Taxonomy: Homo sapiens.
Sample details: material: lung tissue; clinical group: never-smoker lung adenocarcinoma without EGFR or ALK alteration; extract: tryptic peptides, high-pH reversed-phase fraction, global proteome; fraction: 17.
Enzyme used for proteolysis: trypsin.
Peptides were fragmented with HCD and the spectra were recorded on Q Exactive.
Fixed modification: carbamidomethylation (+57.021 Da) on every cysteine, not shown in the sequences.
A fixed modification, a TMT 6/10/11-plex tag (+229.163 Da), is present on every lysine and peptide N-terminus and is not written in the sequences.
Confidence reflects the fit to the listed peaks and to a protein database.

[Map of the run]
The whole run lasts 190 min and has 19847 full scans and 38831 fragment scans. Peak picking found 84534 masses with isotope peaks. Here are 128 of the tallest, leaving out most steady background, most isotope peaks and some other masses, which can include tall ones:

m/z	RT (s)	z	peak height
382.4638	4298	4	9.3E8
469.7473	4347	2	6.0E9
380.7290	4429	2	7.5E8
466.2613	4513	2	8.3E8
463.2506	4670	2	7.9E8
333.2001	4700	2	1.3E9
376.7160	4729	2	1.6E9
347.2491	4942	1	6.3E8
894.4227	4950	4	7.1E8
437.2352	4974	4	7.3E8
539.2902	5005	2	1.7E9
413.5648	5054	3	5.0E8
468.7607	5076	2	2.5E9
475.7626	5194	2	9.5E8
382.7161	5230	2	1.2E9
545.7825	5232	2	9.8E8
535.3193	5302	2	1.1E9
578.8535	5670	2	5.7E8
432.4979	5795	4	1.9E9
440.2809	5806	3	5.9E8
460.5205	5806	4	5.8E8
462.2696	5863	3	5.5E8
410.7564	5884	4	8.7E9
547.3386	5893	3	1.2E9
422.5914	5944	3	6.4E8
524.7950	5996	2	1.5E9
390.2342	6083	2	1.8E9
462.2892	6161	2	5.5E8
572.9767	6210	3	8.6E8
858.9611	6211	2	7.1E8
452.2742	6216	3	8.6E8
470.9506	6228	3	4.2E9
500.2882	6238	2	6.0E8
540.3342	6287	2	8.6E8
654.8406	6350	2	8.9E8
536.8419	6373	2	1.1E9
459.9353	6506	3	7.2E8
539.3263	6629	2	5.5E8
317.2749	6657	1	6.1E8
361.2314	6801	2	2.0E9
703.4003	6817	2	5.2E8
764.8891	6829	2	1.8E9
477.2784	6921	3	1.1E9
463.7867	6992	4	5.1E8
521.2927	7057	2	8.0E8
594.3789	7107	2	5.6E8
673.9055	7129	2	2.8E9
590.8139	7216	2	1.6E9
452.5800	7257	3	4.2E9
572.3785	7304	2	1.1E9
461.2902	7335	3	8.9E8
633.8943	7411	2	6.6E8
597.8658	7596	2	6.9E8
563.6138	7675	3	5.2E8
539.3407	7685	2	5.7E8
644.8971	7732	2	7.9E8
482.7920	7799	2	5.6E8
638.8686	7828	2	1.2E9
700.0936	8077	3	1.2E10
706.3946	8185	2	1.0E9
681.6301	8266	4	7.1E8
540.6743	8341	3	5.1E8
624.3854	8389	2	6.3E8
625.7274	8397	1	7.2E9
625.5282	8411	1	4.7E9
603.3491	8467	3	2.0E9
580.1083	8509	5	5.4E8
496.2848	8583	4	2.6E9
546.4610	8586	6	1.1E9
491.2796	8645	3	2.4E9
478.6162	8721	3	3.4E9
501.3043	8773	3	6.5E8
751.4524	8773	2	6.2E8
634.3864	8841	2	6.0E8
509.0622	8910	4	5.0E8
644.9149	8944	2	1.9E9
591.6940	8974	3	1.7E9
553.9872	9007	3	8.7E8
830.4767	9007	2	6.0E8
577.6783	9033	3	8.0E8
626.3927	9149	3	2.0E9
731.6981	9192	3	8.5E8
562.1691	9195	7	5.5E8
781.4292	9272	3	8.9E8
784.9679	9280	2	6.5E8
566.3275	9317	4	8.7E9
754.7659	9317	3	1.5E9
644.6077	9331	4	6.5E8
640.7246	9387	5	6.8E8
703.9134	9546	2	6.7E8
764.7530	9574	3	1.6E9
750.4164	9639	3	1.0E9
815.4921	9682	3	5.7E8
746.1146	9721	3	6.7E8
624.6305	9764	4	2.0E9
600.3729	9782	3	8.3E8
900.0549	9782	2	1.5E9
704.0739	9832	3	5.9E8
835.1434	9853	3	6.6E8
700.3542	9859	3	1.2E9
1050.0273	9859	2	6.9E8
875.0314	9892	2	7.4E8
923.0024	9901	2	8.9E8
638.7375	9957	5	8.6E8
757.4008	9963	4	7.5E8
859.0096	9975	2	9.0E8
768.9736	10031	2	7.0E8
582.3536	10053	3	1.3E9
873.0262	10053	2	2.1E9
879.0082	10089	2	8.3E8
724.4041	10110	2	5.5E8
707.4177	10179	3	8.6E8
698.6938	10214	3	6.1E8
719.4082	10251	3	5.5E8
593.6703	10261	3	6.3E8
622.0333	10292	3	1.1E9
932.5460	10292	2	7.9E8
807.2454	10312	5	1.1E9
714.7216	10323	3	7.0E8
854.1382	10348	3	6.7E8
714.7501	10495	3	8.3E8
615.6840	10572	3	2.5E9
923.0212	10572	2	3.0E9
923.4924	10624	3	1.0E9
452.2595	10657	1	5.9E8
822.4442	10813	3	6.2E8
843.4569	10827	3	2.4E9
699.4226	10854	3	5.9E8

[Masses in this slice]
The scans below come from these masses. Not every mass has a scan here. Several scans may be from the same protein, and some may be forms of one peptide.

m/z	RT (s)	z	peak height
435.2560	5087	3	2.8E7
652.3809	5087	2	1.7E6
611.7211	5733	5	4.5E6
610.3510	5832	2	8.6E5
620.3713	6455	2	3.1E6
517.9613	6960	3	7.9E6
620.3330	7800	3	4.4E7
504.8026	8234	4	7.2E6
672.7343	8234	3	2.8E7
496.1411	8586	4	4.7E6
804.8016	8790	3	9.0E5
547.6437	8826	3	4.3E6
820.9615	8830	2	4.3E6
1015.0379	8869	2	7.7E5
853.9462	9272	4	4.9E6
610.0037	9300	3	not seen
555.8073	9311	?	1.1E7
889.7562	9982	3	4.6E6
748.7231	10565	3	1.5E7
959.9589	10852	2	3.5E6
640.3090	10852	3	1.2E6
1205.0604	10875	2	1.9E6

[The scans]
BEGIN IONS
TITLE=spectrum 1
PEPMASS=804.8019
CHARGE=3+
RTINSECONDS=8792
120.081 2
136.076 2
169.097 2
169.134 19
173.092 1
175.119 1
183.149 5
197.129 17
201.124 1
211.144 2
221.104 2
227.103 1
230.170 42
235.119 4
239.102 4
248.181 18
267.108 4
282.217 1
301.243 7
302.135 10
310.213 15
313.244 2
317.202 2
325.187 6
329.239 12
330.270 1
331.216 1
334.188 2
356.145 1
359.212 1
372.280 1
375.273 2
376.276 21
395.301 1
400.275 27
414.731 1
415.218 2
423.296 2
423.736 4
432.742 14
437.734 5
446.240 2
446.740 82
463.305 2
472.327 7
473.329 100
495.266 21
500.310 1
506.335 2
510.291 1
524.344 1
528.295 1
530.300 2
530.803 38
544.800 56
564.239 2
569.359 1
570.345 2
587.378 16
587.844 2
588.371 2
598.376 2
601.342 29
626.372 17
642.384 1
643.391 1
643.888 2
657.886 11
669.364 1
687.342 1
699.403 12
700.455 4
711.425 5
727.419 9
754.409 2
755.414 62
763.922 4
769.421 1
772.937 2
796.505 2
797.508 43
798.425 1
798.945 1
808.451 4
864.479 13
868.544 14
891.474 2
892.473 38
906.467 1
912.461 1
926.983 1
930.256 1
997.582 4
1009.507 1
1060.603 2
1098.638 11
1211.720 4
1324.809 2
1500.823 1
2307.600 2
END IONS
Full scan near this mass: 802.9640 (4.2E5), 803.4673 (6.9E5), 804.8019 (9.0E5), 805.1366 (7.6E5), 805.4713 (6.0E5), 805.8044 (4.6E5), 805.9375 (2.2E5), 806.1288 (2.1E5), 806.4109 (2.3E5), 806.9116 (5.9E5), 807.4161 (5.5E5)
Match: VAPEEHPVLLTEAPLNPK - 99%
From: Actin, cytoplasmic 1 (ACTB, P60709) (or a close relative)
Annotation: 376.276 (y1), 473.329 (y2), 587.378 (y3), 700.455 (y4), 797.508 (y5), 868.544 (y6), 997.582 (y7), 1098.638 (y8), 1211.720 (y9), 1324.809 (y10), 329.239 (b1), 400.275 (b2), 626.372 (b4), 755.414 (b5), 892.473 (b6), 446.740 (b6²⁺), 495.266 (b7²⁺), 544.800 (b8²⁺), 601.342 (b9²⁺), 657.886 (b10²⁺), 772.937 (b12²⁺), 808.451 (b13²⁺), 569.359 (y3-H2O), 570.345 (y3-NH3), 437.734 (b6-H2O²⁺), 699.403 (b11-H2O²⁺), 763.922 (b12-H2O²⁺), 301.243 (a1), 372.280 (a2), 598.376 (a4), 727.419 (a5), 864.479 (a6), 169.097 (internal AP), 169.134 (internal PV-CO), 183.149 (internal PL-CO), 197.129 (internal PV), 211.144 (internal PL), 227.103 (internal PE), 235.119 (internal HP), 267.108 (internal EH), 302.135 (internal TEA), 310.213 (internal PVL), 325.187 (internal PLN), 334.188 (internal HPV), 356.145 (internal PEE), 415.218 (internal LTEA), 423.296 (internal PVLL), 524.344 (internal PVLLT), 230.170 (tag ion)

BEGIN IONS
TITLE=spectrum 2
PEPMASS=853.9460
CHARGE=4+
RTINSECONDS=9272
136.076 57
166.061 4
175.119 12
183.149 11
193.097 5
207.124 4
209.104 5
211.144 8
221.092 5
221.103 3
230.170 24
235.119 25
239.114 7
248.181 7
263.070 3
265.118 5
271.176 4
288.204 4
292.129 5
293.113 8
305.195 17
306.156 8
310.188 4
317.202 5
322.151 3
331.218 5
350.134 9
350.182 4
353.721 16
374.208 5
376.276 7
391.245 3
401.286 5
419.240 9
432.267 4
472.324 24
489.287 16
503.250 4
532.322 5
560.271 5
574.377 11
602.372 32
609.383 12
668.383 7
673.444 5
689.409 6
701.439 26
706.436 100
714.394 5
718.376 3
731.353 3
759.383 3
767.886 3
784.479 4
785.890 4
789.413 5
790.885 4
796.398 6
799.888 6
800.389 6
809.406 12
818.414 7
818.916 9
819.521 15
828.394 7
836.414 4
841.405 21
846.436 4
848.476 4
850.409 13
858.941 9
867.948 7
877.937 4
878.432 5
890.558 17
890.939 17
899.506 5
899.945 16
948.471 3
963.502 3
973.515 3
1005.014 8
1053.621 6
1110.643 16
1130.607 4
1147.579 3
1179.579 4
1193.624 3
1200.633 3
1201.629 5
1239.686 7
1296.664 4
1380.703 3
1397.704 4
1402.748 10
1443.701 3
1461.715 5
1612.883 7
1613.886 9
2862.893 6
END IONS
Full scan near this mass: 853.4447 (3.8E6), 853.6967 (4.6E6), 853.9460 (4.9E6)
Match: TTGIVMDSGDGVTHTVPIYEGYALPHAILR - 99%
From: Actin, cytoplasmic 1 (ACTB, P60709) (or a close relative)
Annotation: 175.119 (y1), 288.204 (y2), 401.286 (y3), 472.324 (y4), 609.383 (y5), 305.195 (y5²⁺), 706.436 (y6), 353.721 (y6²⁺), 819.521 (y7), 890.558 (y8), 1053.621 (y9), 1110.643 (y10), 1239.686 (y11), 1402.748 (y12), 1612.883 (y14), 331.218 (b1), 432.267 (b2), 489.287 (b3), 602.372 (b4), 701.439 (b5), 271.176 (y2-NH3), 689.409 (y6-NH3), 1397.704 (y26-NH3²⁺), 574.377 (a4), 673.444 (a5), 183.149 (internal PI-CO), 193.097 (internal GY-CO), 207.124 (internal PH-CO), 209.104 (internal HA), 211.144 (internal PI), 221.092 (internal GY), 221.103 (internal TH-H2O), 235.119 (internal PH), 239.114 (internal TH), 265.118 (internal YE-CO), 292.129 (internal GYA), 293.113 (internal YE), 306.156 (internal PHA), 350.134 (internal YEG), 374.208 (internal PIY), 419.240 (internal ALPH), 503.250 (internal PIYE), 532.322 (internal PHAIL), 560.271 (internal PIYEG), 136.076 (Imm-Y), 230.170 (tag ion), 1613.886 (y14 isotope)

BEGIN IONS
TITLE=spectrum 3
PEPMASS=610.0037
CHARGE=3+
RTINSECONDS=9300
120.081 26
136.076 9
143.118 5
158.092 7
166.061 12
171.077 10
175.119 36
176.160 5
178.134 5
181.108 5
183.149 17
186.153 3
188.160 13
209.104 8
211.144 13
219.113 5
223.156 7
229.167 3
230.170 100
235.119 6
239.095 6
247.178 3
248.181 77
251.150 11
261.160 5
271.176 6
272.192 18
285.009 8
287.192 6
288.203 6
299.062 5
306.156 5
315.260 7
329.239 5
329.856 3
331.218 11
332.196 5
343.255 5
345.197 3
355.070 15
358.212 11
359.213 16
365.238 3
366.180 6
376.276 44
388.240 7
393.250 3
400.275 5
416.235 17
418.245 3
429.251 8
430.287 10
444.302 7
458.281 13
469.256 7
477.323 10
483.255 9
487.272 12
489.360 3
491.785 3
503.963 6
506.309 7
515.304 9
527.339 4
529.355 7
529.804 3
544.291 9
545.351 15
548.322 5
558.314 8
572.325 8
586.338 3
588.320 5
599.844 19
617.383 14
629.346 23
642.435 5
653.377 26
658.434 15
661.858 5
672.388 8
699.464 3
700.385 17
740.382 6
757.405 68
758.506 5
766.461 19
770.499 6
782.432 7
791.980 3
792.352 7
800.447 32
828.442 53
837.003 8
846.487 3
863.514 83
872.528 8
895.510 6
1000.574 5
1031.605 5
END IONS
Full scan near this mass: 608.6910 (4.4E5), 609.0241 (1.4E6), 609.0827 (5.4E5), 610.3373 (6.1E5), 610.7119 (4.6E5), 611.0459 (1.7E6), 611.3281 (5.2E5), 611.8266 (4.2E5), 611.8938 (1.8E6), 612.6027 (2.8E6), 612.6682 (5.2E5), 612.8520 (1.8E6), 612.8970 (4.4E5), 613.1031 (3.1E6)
Match: EVNGAGAHPLFAFLR - 90%
From: Glutathione peroxidase 1 (GPX1, P07203)
Annotation: 175.119 (y1), 288.203 (y2), 506.309 (y4), 653.377 (y5), 766.461 (y6), 863.514 (y7), 1000.574 (y8), 359.213 (b1), 458.281 (b2), 572.325 (b3), 629.346 (b4), 700.385 (b5), 757.405 (b6), 828.442 (b7), 483.255 (b8²⁺), 588.320 (b10²⁺), 661.858 (b11²⁺), 158.092 (y1-NH3), 271.176 (y2-NH3), 418.245 (y3-NH3), 846.487 (y7-NH3), 740.382 (b6-NH3), 331.218 (a1), 430.287 (a2), 672.388 (a5), 800.447 (a7), 306.156 (internal AHP), 332.196 (internal LFA), 358.212 (internal PLF), 366.180 (internal FAF), 429.251 (internal PLFA), 120.081 (Imm-F), 230.170 (tag ion)

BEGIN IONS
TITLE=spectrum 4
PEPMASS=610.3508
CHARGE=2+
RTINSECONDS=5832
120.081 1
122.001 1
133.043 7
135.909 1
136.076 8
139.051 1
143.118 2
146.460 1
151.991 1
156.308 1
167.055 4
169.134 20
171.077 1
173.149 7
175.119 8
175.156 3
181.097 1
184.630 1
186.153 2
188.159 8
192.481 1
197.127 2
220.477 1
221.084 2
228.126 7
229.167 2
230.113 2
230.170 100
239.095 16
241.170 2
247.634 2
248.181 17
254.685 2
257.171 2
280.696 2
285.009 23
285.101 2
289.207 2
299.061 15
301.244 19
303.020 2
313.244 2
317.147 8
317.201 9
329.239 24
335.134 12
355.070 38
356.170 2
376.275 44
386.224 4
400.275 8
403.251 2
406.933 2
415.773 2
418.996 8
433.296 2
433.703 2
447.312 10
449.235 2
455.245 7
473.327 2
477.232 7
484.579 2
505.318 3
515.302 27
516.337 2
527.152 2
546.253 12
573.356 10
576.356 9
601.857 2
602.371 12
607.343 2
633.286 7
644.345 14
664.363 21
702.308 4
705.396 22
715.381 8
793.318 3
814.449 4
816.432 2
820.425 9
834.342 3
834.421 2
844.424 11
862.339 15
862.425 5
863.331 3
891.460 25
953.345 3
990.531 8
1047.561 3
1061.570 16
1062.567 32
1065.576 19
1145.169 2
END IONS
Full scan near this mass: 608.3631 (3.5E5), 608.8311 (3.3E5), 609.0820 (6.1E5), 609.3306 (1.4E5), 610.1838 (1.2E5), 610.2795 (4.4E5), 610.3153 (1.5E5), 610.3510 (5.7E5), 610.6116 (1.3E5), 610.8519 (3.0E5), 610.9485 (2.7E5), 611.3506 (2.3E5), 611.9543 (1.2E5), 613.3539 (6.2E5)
Match: VADEAEK - 99%
From: Ficolin-1 (FCN1, O00602) (or a close relative)
Annotation: 376.275 (y1), 505.318 (y2), 576.356 (y3), 705.396 (y4), 820.425 (y5), 891.460 (y6), 329.239 (b1), 400.275 (b2), 515.302 (b3), 644.345 (b4), 715.381 (b5), 844.424 (b6), 301.244 (a1), 816.432 (a6), 230.170 (tag ion)

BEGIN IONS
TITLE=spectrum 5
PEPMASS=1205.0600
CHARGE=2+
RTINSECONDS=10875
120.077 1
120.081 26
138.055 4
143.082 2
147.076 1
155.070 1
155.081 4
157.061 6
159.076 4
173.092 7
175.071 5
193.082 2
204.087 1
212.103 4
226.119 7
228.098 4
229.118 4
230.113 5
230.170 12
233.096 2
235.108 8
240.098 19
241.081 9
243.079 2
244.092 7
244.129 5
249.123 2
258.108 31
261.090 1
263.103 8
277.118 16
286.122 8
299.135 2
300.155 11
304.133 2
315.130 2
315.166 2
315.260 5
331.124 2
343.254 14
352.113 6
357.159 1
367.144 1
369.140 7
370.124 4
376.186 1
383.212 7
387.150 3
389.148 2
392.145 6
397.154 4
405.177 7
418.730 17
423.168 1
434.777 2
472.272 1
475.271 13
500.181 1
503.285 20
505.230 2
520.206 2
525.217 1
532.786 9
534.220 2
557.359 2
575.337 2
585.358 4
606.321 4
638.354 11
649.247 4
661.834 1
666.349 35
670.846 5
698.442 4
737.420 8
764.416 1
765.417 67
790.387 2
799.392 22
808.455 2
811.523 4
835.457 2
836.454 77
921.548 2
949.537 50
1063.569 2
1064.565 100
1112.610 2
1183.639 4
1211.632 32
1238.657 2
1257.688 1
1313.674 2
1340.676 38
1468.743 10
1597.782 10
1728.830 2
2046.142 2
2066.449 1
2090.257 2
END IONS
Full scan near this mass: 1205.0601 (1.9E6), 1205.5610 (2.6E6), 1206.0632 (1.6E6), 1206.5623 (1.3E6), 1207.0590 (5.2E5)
Match: LCYVALDFEQEMATAASSSS - 99%
From: Actin, cytoplasmic 1 (ACTB, P60709) (or a close relative)
Annotation: 193.082 (y2), 367.144 (y4), 343.254 (b1), 503.285 (b2), 666.349 (b3), 765.417 (b4), 836.454 (b5), 949.537 (b6), 1064.565 (b7), 1211.632 (b8), 1340.676 (b9), 1468.743 (b10), 1597.782 (b11), 1728.830 (b12), 175.071 (y2-H2O), 315.260 (a1), 638.354 (a3), 737.420 (a4), 808.455 (a5), 921.548 (a6), 1183.639 (a8), 143.082 (internal AA), 155.081 (internal AT-H2O), 159.076 (internal AS), 173.092 (internal AT), 212.103 (internal AAS-H2O), 226.119 (internal ATA-H2O), 229.118 (internal LD), 230.113 (internal AAS), 233.096 (internal EM-CO), 235.108 (internal DF-CO), 240.098 (internal EQ-H2O), 243.079 (internal EM-H2O), 244.129 (internal ATA), 249.123 (internal FE-CO), 258.108 (internal EQ), 261.090 (internal EM), 263.103 (internal DF), 277.118 (internal FE), 286.122 (internal MAT-H2O), 300.155 (internal ALD), 304.133 (internal MAT), 315.166 (internal ATAA), 369.140 (internal EQE-H2O), 376.186 (internal LDF), 387.150 (internal EQE), 389.148 (internal QEM), 392.145 (internal DFE), 405.177 (internal FEQ), 423.168 (internal CYV), 505.230 (internal LDFE), 520.206 (internal DFEQ), 534.220 (internal FEQE), 120.081 (Imm-F), 230.170 (tag ion)

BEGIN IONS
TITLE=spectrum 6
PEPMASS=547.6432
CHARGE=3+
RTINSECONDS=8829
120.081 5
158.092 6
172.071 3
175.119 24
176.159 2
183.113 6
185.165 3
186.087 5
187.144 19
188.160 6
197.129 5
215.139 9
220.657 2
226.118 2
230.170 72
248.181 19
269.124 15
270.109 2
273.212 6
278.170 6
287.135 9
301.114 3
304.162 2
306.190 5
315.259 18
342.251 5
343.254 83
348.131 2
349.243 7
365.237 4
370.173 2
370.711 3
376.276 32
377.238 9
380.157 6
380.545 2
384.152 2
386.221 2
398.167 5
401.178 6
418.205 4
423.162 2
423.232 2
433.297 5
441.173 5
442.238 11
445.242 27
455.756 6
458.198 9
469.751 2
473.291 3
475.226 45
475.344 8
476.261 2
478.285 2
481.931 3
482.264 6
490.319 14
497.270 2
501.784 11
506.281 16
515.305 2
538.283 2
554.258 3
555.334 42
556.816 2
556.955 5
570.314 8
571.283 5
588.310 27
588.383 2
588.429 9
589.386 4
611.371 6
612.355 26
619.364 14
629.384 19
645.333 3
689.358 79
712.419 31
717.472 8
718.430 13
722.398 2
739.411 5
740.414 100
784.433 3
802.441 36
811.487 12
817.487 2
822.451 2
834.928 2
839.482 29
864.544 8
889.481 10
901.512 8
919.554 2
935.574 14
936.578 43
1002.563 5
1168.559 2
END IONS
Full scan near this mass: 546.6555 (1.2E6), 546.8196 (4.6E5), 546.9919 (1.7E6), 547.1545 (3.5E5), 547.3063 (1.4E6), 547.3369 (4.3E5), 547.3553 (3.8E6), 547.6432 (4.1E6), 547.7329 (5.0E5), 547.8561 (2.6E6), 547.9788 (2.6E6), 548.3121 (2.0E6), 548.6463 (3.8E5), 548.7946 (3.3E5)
Match: LPDGQVITIGNER - 99%
From: Actin, cytoplasmic 1 (ACTB, P60709) (or a close relative)
Annotation: 175.119 (y1), 304.162 (y2), 418.205 (y3), 475.226 (y4), 588.310 (y5), 689.358 (y6), 802.441 (y7), 901.512 (y8), 343.254 (b1), 555.334 (b3), 612.355 (b4), 740.414 (b5), 839.482 (b6), 158.092 (y1-NH3), 287.135 (y2-NH3), 401.178 (y3-NH3), 458.198 (y4-NH3), 571.283 (y5-NH3), 784.433 (y7-H2O), 506.281 (y9-H2O²⁺), 722.398 (b5-H2O), 822.451 (b6-NH3), 315.259 (a1), 712.419 (a5), 811.487 (a6), 172.071 (internal GN), 186.087 (internal GQ), 187.144 (internal IT-CO), 197.129 (internal IT-H2O), 215.139 (internal IT), 270.109 (internal PDG), 301.114 (internal DGQ), 398.167 (internal PDGQ), 230.170 (tag ion)

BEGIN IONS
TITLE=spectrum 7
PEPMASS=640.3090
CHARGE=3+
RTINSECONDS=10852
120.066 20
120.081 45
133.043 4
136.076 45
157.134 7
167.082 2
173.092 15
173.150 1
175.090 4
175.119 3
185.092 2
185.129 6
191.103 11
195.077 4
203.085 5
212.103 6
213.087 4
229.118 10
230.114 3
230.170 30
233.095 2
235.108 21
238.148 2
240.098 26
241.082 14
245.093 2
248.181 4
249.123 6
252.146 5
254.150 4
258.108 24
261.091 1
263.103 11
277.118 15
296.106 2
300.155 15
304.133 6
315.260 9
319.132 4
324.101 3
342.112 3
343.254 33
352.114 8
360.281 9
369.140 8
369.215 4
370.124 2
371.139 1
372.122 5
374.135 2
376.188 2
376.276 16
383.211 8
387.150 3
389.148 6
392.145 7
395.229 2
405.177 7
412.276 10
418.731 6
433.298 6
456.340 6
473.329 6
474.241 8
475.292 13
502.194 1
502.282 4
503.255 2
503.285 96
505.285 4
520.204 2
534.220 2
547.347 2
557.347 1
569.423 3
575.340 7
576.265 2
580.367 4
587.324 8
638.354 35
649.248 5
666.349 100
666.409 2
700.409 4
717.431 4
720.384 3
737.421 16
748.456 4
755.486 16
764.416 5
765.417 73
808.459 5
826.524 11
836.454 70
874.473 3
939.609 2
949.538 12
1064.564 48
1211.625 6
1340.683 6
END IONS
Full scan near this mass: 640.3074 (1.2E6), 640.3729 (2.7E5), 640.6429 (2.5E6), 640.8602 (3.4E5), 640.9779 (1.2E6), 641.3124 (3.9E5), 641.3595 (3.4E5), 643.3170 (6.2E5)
Against scan 5, the neutral mass is about 490.20 Da lighter. Shared peaks include scan 5's b2, b3, b4, b5, b6, b7, b8 and b9.
Match: LCYVALDFEQEMAT - 99%
From: Actin, cytoplasmic 1 (ACTB, P60709) (or a close relative)
Annotation: 120.066 (y1), 191.103 (y2), 343.254 (b1), 503.285 (b2), 666.349 (b3), 765.417 (b4), 836.454 (b5), 949.538 (b6), 1064.564 (b7), 1211.625 (b8), 1340.683 (b9), 173.092 (y2-H2O), 304.133 (y3-H2O), 315.260 (a1), 475.292 (a2), 638.354 (a3), 737.421 (a4), 808.459 (a5), 157.134 (internal AL-CO), 175.090 (internal MA-CO), 185.129 (internal AL), 203.085 (internal MA), 229.118 (internal LD), 230.114 (internal EQ-CO), 233.095 (internal EM-CO), 235.108 (internal DF-CO), 240.098 (internal EQ-H2O), 249.123 (internal FE-CO), 258.108 (internal EQ), 261.091 (internal EM), 263.103 (internal DF), 277.118 (internal FE), 296.106 (internal CY-CO), 300.155 (internal ALD), 324.101 (internal CY), 369.140 (internal EQE-H2O), 371.139 (internal QEM-H2O), 374.135 (internal DFE-H2O), 376.188 (internal LDF), 387.150 (internal EQE), 389.148 (internal QEM), 392.145 (internal DFE), 405.177 (internal FEQ), 520.204 (internal DFEQ), 534.220 (internal FEQE), 120.081 (Imm-F), 133.043 (Imm-C(cam)), 136.076 (Imm-Y), 230.170 (tag ion)

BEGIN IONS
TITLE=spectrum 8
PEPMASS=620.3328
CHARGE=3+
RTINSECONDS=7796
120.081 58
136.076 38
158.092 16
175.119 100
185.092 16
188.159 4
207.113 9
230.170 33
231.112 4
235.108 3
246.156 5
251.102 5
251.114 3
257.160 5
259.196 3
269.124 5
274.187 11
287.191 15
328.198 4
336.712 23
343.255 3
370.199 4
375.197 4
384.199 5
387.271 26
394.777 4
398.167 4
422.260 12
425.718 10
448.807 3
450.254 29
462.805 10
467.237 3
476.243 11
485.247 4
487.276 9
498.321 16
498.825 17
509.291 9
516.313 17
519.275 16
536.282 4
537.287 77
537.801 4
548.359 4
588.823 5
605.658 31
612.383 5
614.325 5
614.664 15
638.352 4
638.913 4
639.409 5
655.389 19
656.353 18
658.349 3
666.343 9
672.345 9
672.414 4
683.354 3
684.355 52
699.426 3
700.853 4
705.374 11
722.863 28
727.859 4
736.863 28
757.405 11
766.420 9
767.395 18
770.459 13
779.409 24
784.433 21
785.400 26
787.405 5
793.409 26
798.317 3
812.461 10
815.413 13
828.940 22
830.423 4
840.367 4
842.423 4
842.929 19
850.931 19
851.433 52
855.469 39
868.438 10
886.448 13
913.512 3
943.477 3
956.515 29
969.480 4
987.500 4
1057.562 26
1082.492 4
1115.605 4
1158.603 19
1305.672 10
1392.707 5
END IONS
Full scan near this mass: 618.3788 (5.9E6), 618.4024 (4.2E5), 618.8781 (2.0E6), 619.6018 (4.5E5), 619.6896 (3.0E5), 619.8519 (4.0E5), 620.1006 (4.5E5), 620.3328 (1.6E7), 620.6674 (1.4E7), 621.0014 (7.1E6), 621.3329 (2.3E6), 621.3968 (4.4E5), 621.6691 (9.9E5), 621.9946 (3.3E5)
Match: GYSFTTTAEREIVR - 99%
From: Actin, cytoplasmic 1 (ACTB, P60709) (or a close relative)
Annotation: 175.119 (y1), 274.187 (y2), 387.271 (y3), 516.313 (y4), 672.414 (y5), 336.712 (y5²⁺), 487.276 (y8²⁺), 537.801 (y9²⁺), 705.374 (y12²⁺), 287.191 (b1), 450.254 (b2), 537.287 (b3), 684.355 (b4), 785.400 (b5), 886.448 (b6), 987.500 (b7), 672.345 (b10²⁺), 736.863 (b11²⁺), 793.409 (b12²⁺), 158.092 (y1-NH3), 257.160 (y2-NH3), 655.389 (y5-NH3), 328.198 (y5-NH3²⁺), 784.433 (y6-NH3), 855.469 (y7-NH3), 956.515 (y8-NH3), 1057.562 (y9-NH3), 1158.603 (y10-NH3), 1305.672 (y11-NH3), 1392.707 (y12-NH3), 519.275 (b3-H2O), 666.343 (b4-H2O), 767.395 (b5-H2O), 868.438 (b6-H2O), 969.480 (b7-H2O), 727.859 (b11-H2O²⁺), 259.196 (a1), 422.260 (a2), 509.291 (a3), 757.405 (a5), 614.325 (precursor-H2O³⁺), 614.664 (precursor-NH3³⁺), 207.113 (internal SF-CO), 235.108 (internal SF), 251.102 (internal YS), 120.081 (Imm-F), 136.076 (Imm-Y), 230.170 (tag ion)

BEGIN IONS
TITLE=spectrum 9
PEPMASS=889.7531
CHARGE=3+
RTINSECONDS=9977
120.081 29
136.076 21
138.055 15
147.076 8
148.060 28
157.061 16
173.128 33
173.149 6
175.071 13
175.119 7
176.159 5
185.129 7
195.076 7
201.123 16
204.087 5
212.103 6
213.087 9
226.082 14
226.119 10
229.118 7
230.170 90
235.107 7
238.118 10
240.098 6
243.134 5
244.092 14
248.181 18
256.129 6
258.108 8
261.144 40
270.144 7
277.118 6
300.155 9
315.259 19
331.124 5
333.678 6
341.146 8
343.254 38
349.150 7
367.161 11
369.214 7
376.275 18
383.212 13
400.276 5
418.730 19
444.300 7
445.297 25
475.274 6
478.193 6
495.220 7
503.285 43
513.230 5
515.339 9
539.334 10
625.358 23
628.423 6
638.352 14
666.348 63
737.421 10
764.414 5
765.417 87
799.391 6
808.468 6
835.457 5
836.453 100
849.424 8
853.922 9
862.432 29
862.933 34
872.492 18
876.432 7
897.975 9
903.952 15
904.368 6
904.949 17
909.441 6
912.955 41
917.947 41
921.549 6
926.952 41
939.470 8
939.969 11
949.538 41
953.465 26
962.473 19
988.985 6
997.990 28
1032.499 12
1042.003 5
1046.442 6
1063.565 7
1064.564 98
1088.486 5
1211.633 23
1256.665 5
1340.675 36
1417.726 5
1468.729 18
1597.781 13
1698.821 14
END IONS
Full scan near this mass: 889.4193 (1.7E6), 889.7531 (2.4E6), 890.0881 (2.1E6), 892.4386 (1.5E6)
Against scan 5, this peptide measures about 258.13 Da heavier. Shared peaks include scan 5's b4, b5, b6, b7, b8, b9, b10 and b11.
Match: LCYVALDFEQEM[+15.9949]ATAASSSSLE - 99%
From: Actin, cytoplasmic 1 (ACTB, P60709) (or a close relative)
Annotation: 148.060 (y1), 261.144 (y2), 343.254 (b1), 503.285 (b2), 666.348 (b3), 765.417 (b4), 836.453 (b5), 949.538 (b6), 1064.564 (b7), 1211.633 (b8), 1340.675 (b9), 1468.729 (b10), 1597.781 (b11), 243.134 (y2-H2O), 315.259 (a1), 638.352 (a3), 737.421 (a4), 147.076 (internal SS-CO), 157.061 (internal SS-H2O), 173.128 (internal SL-CO), 175.071 (internal SS), 185.129 (internal AL), 201.123 (internal SL), 229.118 (internal LD), 240.098 (internal EQ-H2O), 258.108 (internal EQ), 277.118 (internal FE), 300.155 (internal ALD), 120.081 (Imm-F), 136.076 (Imm-Y), 230.170 (tag ion)

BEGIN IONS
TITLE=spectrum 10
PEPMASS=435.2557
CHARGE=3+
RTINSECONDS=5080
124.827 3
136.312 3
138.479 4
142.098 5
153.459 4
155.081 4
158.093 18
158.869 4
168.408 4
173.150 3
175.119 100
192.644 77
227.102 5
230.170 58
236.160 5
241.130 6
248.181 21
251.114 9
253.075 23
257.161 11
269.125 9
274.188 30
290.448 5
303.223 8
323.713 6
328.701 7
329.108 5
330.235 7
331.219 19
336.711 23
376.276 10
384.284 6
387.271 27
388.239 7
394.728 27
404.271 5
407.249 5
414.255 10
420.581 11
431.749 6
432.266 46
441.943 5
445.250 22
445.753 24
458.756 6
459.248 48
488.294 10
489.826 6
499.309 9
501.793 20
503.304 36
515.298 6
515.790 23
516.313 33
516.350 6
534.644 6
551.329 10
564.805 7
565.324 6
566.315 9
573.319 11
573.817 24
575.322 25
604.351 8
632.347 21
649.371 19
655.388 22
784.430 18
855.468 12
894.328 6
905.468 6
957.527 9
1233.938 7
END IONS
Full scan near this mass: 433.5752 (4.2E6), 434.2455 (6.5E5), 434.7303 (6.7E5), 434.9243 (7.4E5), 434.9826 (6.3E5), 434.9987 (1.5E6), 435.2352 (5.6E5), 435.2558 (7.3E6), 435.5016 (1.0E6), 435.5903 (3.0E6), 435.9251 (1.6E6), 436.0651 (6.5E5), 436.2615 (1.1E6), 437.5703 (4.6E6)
Compared with scan 8, the neutral mass is about 555.23 Da lighter. Shared peaks include that scan's y1, y2, y3, y4 and y5²⁺. Shifted by that mass, divided by the ion's charge: that scan's b6 to 331.219 (b1 here), b7 to 432.266 (b2 here), b10²⁺ to 394.728 (b5²⁺ here), b11²⁺ to 459.248 (b6²⁺ here), b12²⁺ to 515.790 (b7²⁺ here).
Match: TTAEREIVR - 99%
From: Actin, cytoplasmic 1 (ACTB, P60709) (or a close relative)
Annotation: 175.119 (y1), 274.188 (y2), 387.271 (y3), 516.313 (y4), 336.711 (y5²⁺), 331.219 (b1), 432.266 (b2), 503.304 (b3), 632.347 (b4), 394.728 (b5²⁺), 459.248 (b6²⁺), 515.790 (b7²⁺), 565.324 (b8²⁺), 158.093 (y1-NH3), 257.161 (y2-NH3), 655.388 (y5-NH3), 784.430 (y6-NH3), 855.468 (y7-NH3), 414.255 (b2-H2O), 303.223 (a1), 404.271 (a2), 604.351 (a4), 230.170 (tag ion)

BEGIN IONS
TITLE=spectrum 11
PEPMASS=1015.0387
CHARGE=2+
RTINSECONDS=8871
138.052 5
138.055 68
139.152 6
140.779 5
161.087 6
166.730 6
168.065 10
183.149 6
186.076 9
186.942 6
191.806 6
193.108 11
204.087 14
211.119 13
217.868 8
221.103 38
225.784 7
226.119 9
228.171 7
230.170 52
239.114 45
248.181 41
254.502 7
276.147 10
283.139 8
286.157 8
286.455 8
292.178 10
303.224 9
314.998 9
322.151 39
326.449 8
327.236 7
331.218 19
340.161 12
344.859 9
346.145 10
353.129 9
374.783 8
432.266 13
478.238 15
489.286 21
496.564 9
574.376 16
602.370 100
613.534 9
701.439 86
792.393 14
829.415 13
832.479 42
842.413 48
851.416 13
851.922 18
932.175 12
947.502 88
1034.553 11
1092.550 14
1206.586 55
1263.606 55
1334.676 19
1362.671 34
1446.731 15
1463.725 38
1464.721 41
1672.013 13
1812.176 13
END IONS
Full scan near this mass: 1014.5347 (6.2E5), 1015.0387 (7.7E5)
Against scan 2, this peptide measures about 1383.69 Da lighter. Shared peaks include that scan's b1, b2, b3, b4 and b5.
Match: TTGIVMDSGDGVTHTVPI - 90%
From: Actin, cytoplasmic 1 (ACTB, P60709) (or a close relative)
Annotation: 331.218 (b1), 432.266 (b2), 489.286 (b3), 602.370 (b4), 701.439 (b5), 832.479 (b6), 947.502 (b7), 1206.586 (b10), 1263.606 (b11), 1362.671 (b12), 1463.725 (b13), 851.416 (b15²⁺), 842.413 (b15-H2O²⁺), 303.224 (a1), 574.376 (a4), 1334.676 (a12), 211.119 (internal TH-CO), 221.103 (internal TH-H2O), 239.114 (internal TH), 322.151 (internal THT-H2O), 340.161 (internal THT), 346.145 (internal VMD), 230.170 (tag ion), 851.922 (b15²⁺ isotope), 1464.721 (b13 isotope)

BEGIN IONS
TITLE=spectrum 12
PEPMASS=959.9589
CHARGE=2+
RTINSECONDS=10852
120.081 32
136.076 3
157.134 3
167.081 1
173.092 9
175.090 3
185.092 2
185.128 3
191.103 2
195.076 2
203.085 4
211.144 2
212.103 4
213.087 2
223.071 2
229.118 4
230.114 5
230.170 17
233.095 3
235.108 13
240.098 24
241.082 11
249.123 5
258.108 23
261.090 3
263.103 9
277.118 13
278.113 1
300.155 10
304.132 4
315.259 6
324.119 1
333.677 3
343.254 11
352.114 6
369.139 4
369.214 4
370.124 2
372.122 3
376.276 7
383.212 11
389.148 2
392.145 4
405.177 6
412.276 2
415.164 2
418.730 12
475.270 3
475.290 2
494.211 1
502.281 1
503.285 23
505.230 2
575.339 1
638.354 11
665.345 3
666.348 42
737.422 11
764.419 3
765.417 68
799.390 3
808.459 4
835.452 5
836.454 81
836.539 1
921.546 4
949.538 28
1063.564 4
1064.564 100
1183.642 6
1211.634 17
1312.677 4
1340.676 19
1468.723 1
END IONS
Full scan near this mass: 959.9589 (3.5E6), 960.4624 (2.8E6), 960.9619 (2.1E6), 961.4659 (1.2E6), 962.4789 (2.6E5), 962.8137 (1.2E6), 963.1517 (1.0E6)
Same neutral mass as scan 7, at another charge and at about the same time. Shared peaks include scan 7's b3, b4, b5, b6, b7, b8, b9 and y2.
Match: LCYVALDFEQEMAT - 99%
From: Actin, cytoplasmic 1 (ACTB, P60709) (or a close relative)
Annotation: 191.103 (y2), 343.254 (b1), 503.285 (b2), 666.348 (b3), 765.417 (b4), 836.454 (b5), 949.538 (b6), 1064.564 (b7), 1211.634 (b8), 1340.676 (b9), 1468.723 (b10), 173.092 (y2-H2O), 304.132 (y3-H2O), 315.259 (a1), 475.290 (a2), 638.354 (a3), 737.422 (a4), 808.459 (a5), 921.546 (a6), 1183.642 (a8), 1312.677 (a9), 157.134 (internal AL-CO), 175.090 (internal MA-CO), 185.128 (internal AL), 203.085 (internal MA), 229.118 (internal LD), 230.114 (internal EQ-CO), 233.095 (internal EM-CO), 235.108 (internal DF-CO), 240.098 (internal EQ-H2O), 249.123 (internal FE-CO), 258.108 (internal EQ), 261.090 (internal EM), 263.103 (internal DF), 277.118 (internal FE), 300.155 (internal ALD), 389.148 (internal QEM), 392.145 (internal DFE), 405.177 (internal FEQ), 505.230 (internal LDFE), 120.081 (Imm-F), 136.076 (Imm-Y), 230.170 (tag ion)

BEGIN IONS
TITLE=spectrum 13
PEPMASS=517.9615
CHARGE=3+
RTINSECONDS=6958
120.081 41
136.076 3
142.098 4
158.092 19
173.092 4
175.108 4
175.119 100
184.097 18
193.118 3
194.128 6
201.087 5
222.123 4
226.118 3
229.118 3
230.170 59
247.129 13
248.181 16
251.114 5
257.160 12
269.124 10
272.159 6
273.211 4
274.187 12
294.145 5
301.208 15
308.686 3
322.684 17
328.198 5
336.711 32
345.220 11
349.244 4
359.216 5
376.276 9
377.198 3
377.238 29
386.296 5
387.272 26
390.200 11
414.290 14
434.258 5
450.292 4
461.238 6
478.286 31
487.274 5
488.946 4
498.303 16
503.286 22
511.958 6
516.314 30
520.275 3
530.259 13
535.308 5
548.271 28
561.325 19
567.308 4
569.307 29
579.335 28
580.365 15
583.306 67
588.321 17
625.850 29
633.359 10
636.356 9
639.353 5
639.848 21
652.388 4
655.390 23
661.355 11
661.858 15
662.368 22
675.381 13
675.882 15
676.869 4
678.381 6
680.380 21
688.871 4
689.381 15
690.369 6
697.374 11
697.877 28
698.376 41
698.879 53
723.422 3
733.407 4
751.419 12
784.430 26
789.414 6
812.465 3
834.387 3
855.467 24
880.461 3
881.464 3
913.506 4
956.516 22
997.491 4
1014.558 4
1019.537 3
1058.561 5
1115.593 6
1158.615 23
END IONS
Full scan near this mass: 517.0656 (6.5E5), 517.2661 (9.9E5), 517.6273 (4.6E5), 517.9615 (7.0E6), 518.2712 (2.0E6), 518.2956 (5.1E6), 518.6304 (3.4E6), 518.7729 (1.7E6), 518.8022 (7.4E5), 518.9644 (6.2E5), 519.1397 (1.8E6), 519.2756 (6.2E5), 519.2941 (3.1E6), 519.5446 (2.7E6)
Compared with scan 10, the neutral mass is about 248.12 Da heavier. Shared peaks include scan 10's y1, y2, y3, y4 and y5²⁺. Moved by the same mass, divided by the ion's charge: scan 10's b1 to 579.335 (b3 here), b2 to 680.380 (b4 here), b3 to 751.419 (b5 here), b4 to 880.461 (b6 here), b6²⁺ to 583.306 (b8²⁺ here).
Match: FTTTAEREIVR - 99%
From: Actin, cytoplasmic 1 (ACTB, P60709) (or a close relative)
Annotation: 175.119 (y1), 274.187 (y2), 387.272 (y3), 516.314 (y4), 336.711 (y5²⁺), 487.274 (y8²⁺), 588.321 (y10²⁺), 377.238 (b1), 478.286 (b2), 579.335 (b3), 680.380 (b4), 751.419 (b5), 880.461 (b6), 583.306 (b8²⁺), 639.848 (b9²⁺), 689.381 (b10²⁺), 158.092 (y1-NH3), 257.160 (y2-NH3), 498.303 (y4-H2O), 655.390 (y5-NH3), 328.198 (y5-NH3²⁺), 784.430 (y6-NH3), 855.467 (y7-NH3), 956.516 (y8-NH3), 1158.615 (y10-NH3), 561.325 (b3-H2O), 662.368 (b4-H2O), 733.407 (b5-H2O), 1019.537 (b7-NH3), 349.244 (a1), 450.292 (a2), 652.388 (a4), 723.422 (a5), 511.958 (precursor-H2O³⁺), 173.092 (internal TA), 201.087 (internal AE), 120.081 (Imm-F), 230.170 (tag ion), 881.464 (b6 isotope)

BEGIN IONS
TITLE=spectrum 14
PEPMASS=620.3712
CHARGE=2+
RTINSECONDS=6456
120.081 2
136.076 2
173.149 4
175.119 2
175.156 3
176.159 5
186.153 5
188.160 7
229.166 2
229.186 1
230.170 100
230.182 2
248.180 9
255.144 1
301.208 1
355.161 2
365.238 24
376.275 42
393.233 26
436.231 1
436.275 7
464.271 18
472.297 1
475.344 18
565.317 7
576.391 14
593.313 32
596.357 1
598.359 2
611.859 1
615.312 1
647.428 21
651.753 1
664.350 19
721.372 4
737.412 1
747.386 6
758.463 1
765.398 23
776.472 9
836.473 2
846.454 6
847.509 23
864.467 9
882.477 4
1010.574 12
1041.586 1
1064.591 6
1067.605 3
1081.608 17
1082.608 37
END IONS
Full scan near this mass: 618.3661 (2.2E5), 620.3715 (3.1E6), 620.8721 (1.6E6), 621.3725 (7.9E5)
Match: YAEATVK - 99%
From: Dedicator of cytokinesis protein 6 (DOCK6, Q96HP0)
Annotation: 376.275 (y1), 475.344 (y2), 576.391 (y3), 647.428 (y4), 776.472 (y5), 847.509 (y6), 393.233 (b1), 464.271 (b2), 593.313 (b3), 664.350 (b4), 765.398 (b5), 864.467 (b6), 758.463 (y5-H2O), 747.386 (b5-H2O), 846.454 (b6-H2O), 365.238 (a1), 436.275 (a2), 565.317 (a3), 836.473 (a6), 611.859 (precursor-NH3²⁺), 136.076 (Imm-Y), 230.170 (tag ion)

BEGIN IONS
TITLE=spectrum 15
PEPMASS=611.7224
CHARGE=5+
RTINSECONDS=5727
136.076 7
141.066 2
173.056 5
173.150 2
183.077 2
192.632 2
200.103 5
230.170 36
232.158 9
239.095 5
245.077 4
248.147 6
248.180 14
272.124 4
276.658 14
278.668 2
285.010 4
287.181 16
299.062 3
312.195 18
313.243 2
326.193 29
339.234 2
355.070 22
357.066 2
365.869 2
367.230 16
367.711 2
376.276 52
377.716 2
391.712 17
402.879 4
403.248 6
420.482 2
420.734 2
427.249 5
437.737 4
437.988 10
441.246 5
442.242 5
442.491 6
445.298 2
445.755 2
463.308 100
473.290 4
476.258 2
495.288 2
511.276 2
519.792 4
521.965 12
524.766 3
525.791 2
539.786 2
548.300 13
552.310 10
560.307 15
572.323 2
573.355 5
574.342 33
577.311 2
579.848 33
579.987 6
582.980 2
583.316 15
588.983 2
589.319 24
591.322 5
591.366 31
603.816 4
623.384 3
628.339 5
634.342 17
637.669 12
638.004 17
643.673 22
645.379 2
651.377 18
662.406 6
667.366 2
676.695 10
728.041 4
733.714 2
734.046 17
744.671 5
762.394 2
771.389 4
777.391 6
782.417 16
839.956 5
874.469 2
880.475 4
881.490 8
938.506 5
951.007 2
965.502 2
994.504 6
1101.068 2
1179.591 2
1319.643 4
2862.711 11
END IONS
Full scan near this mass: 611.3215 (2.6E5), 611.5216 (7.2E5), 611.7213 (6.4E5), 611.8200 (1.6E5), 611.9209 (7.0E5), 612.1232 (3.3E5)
Match: HQGVMVGM[+15.9949]GQKDSYVGDEAQSK - 90%
From: Actin, cytoplasmic 1 (ACTB, P60709) (or a close relative)
Annotation: 376.276 (y1), 463.308 (y2), 232.158 (y2²⁺), 591.366 (y3), 662.406 (y4), 367.230 (b1), 495.288 (b2), 248.147 (b2²⁺), 552.310 (b3), 276.658 (b3²⁺), 651.377 (b4), 326.193 (b4²⁺), 782.417 (b5), 391.712 (b5²⁺), 881.490 (b6), 441.246 (b6²⁺), 938.506 (b7), 445.298 (y2-H2O), 573.355 (y3-H2O), 574.342 (y3-NH3), 287.181 (y3-H2O²⁺), 645.379 (y4-NH3), 339.234 (a1), 623.384 (a4), 173.056 (internal GD), 200.103 (internal AQ), 245.077 (internal DE), 272.124 (internal VGD), 473.290 (internal KD), 136.076 (Imm-Y), 230.170 (tag ion)

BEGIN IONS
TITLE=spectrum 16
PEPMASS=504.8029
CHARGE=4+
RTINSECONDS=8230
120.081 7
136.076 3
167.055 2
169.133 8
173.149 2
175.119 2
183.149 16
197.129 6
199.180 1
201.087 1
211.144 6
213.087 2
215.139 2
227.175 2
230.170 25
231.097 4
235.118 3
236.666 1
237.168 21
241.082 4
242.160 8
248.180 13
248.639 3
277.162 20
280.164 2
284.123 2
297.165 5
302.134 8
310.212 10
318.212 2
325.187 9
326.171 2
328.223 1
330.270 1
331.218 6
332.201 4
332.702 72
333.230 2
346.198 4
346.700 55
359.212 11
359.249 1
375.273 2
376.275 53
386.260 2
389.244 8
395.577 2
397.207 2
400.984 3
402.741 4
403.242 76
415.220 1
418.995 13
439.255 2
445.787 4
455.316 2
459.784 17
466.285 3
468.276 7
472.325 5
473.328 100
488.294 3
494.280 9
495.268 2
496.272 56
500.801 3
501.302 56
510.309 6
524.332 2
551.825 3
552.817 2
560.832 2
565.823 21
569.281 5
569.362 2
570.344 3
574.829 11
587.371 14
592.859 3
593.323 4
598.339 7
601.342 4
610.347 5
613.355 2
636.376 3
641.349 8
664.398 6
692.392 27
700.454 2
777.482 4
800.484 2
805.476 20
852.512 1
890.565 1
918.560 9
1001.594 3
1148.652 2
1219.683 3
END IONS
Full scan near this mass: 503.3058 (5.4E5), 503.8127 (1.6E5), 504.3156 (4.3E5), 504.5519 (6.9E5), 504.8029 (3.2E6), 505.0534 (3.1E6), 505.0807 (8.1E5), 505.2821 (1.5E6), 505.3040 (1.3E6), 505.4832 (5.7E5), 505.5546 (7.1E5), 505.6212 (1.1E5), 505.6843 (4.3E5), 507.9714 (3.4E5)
Compared with scan 1, this peptide measures about 396.20 Da lighter. Shared peaks include that scan's y1, y2, y3 and y4. Moved by the same mass, divided by the ion's charge: scan 1's b5 to 359.212 (b1 here), b6 to 496.272 (b2 here), b6²⁺ to 248.639 (b2²⁺ here), b7²⁺ to 297.165 (b3²⁺ here), b8²⁺ to 346.700 (b4²⁺ here).
Match: EHPVLLTEAPLNPK - 99%
From: Actin, cytoplasmic 1 (ACTB, P60709) (or a close relative)
Annotation: 376.275 (y1), 473.328 (y2), 237.168 (y2²⁺), 587.371 (y3), 700.454 (y4), 359.212 (b1), 496.272 (b2), 248.639 (b2²⁺), 593.323 (b3), 297.165 (b3²⁺), 692.392 (b4), 346.700 (b4²⁺), 805.476 (b5), 403.242 (b5²⁺), 918.560 (b6), 459.784 (b6²⁺), 510.309 (b7²⁺), 1148.652 (b8), 574.829 (b8²⁺), 1219.683 (b9), 610.347 (b9²⁺), 359.249 (y1-NH3), 455.316 (y2-H2O), 569.362 (y3-H2O), 570.344 (y3-NH3), 1001.594 (b7-H2O), 501.302 (b7-H2O²⁺), 565.823 (b8-H2O²⁺), 601.342 (b9-H2O²⁺), 331.218 (a1), 468.276 (a2), 664.398 (a4), 777.482 (a5), 890.565 (a6), 169.133 (internal PV-CO), 183.149 (internal PL-CO), 197.129 (internal PV), 199.180 (internal LL-CO), 201.087 (internal EA), 211.144 (internal PL), 213.087 (internal TE-H2O), 215.139 (internal LT), 227.175 (internal LL), 231.097 (internal TE), 235.118 (internal HP), 284.123 (internal TEA-H2O), 302.134 (internal TEA), 310.212 (internal PVL), 325.187 (internal PLN), 328.223 (internal LLT), 415.220 (internal LTEA), 230.170 (tag ion)

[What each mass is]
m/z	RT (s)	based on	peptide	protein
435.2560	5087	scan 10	TTAEREIVR	ACTB (or a close relative)
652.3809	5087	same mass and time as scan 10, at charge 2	TTAEREIVR	ACTB (or a close relative)
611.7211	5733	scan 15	HQGVMVGM[+15.9949]GQKDSYVGDEAQSK	ACTB (or a close relative)
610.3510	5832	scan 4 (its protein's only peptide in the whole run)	VADEAEK	FCN1 (or a close relative) (rests on one peptide)
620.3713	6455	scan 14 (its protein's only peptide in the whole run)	YAEATVK	DOCK6 (rests on one peptide)
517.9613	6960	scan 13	FTTTAEREIVR	ACTB (or a close relative)
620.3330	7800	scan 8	GYSFTTTAEREIVR	ACTB (or a close relative)
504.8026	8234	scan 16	EHPVLLTEAPLNPK	ACTB (or a close relative)
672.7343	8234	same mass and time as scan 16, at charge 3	EHPVLLTEAPLNPK	ACTB (or a close relative)
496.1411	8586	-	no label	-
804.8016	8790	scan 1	VAPEEHPVLLTEAPLNPK	ACTB (or a close relative)
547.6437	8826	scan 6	LPDGQVITIGNER	ACTB (or a close relative)
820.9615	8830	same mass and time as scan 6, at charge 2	LPDGQVITIGNER	ACTB (or a close relative)
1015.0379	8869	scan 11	TTGIVMDSGDGVTHTVPI	ACTB (or a close relative)
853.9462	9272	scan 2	TTGIVMDSGDGVTHTVPIYEGYALPHAILR	ACTB (or a close relative)
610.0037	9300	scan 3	EVNGAGAHPLFAFLR	GPX1
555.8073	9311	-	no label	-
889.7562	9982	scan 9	LCYVALDFEQEM[+15.9949]ATAASSSSLE	ACTB (or a close relative)
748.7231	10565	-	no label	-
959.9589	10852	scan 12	LCYVALDFEQEMAT	ACTB (or a close relative)
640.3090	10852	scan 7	LCYVALDFEQEMAT	ACTB (or a close relative)
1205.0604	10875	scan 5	LCYVALDFEQEMATAASSSS	ACTB (or a close relative)

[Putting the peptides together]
- Scans 1, 2, 5, 6, 7, 8, 9, 10, 11, 12, 13, 15 and 16: 12 peptides of Actin, cytoplasmic 1 (ACTB, P60709). These scans cover residues 40-61, 96-113, 148-177, 197-210, 216-237 and 242-254 of its 375 residues. Each could also come from a close relative.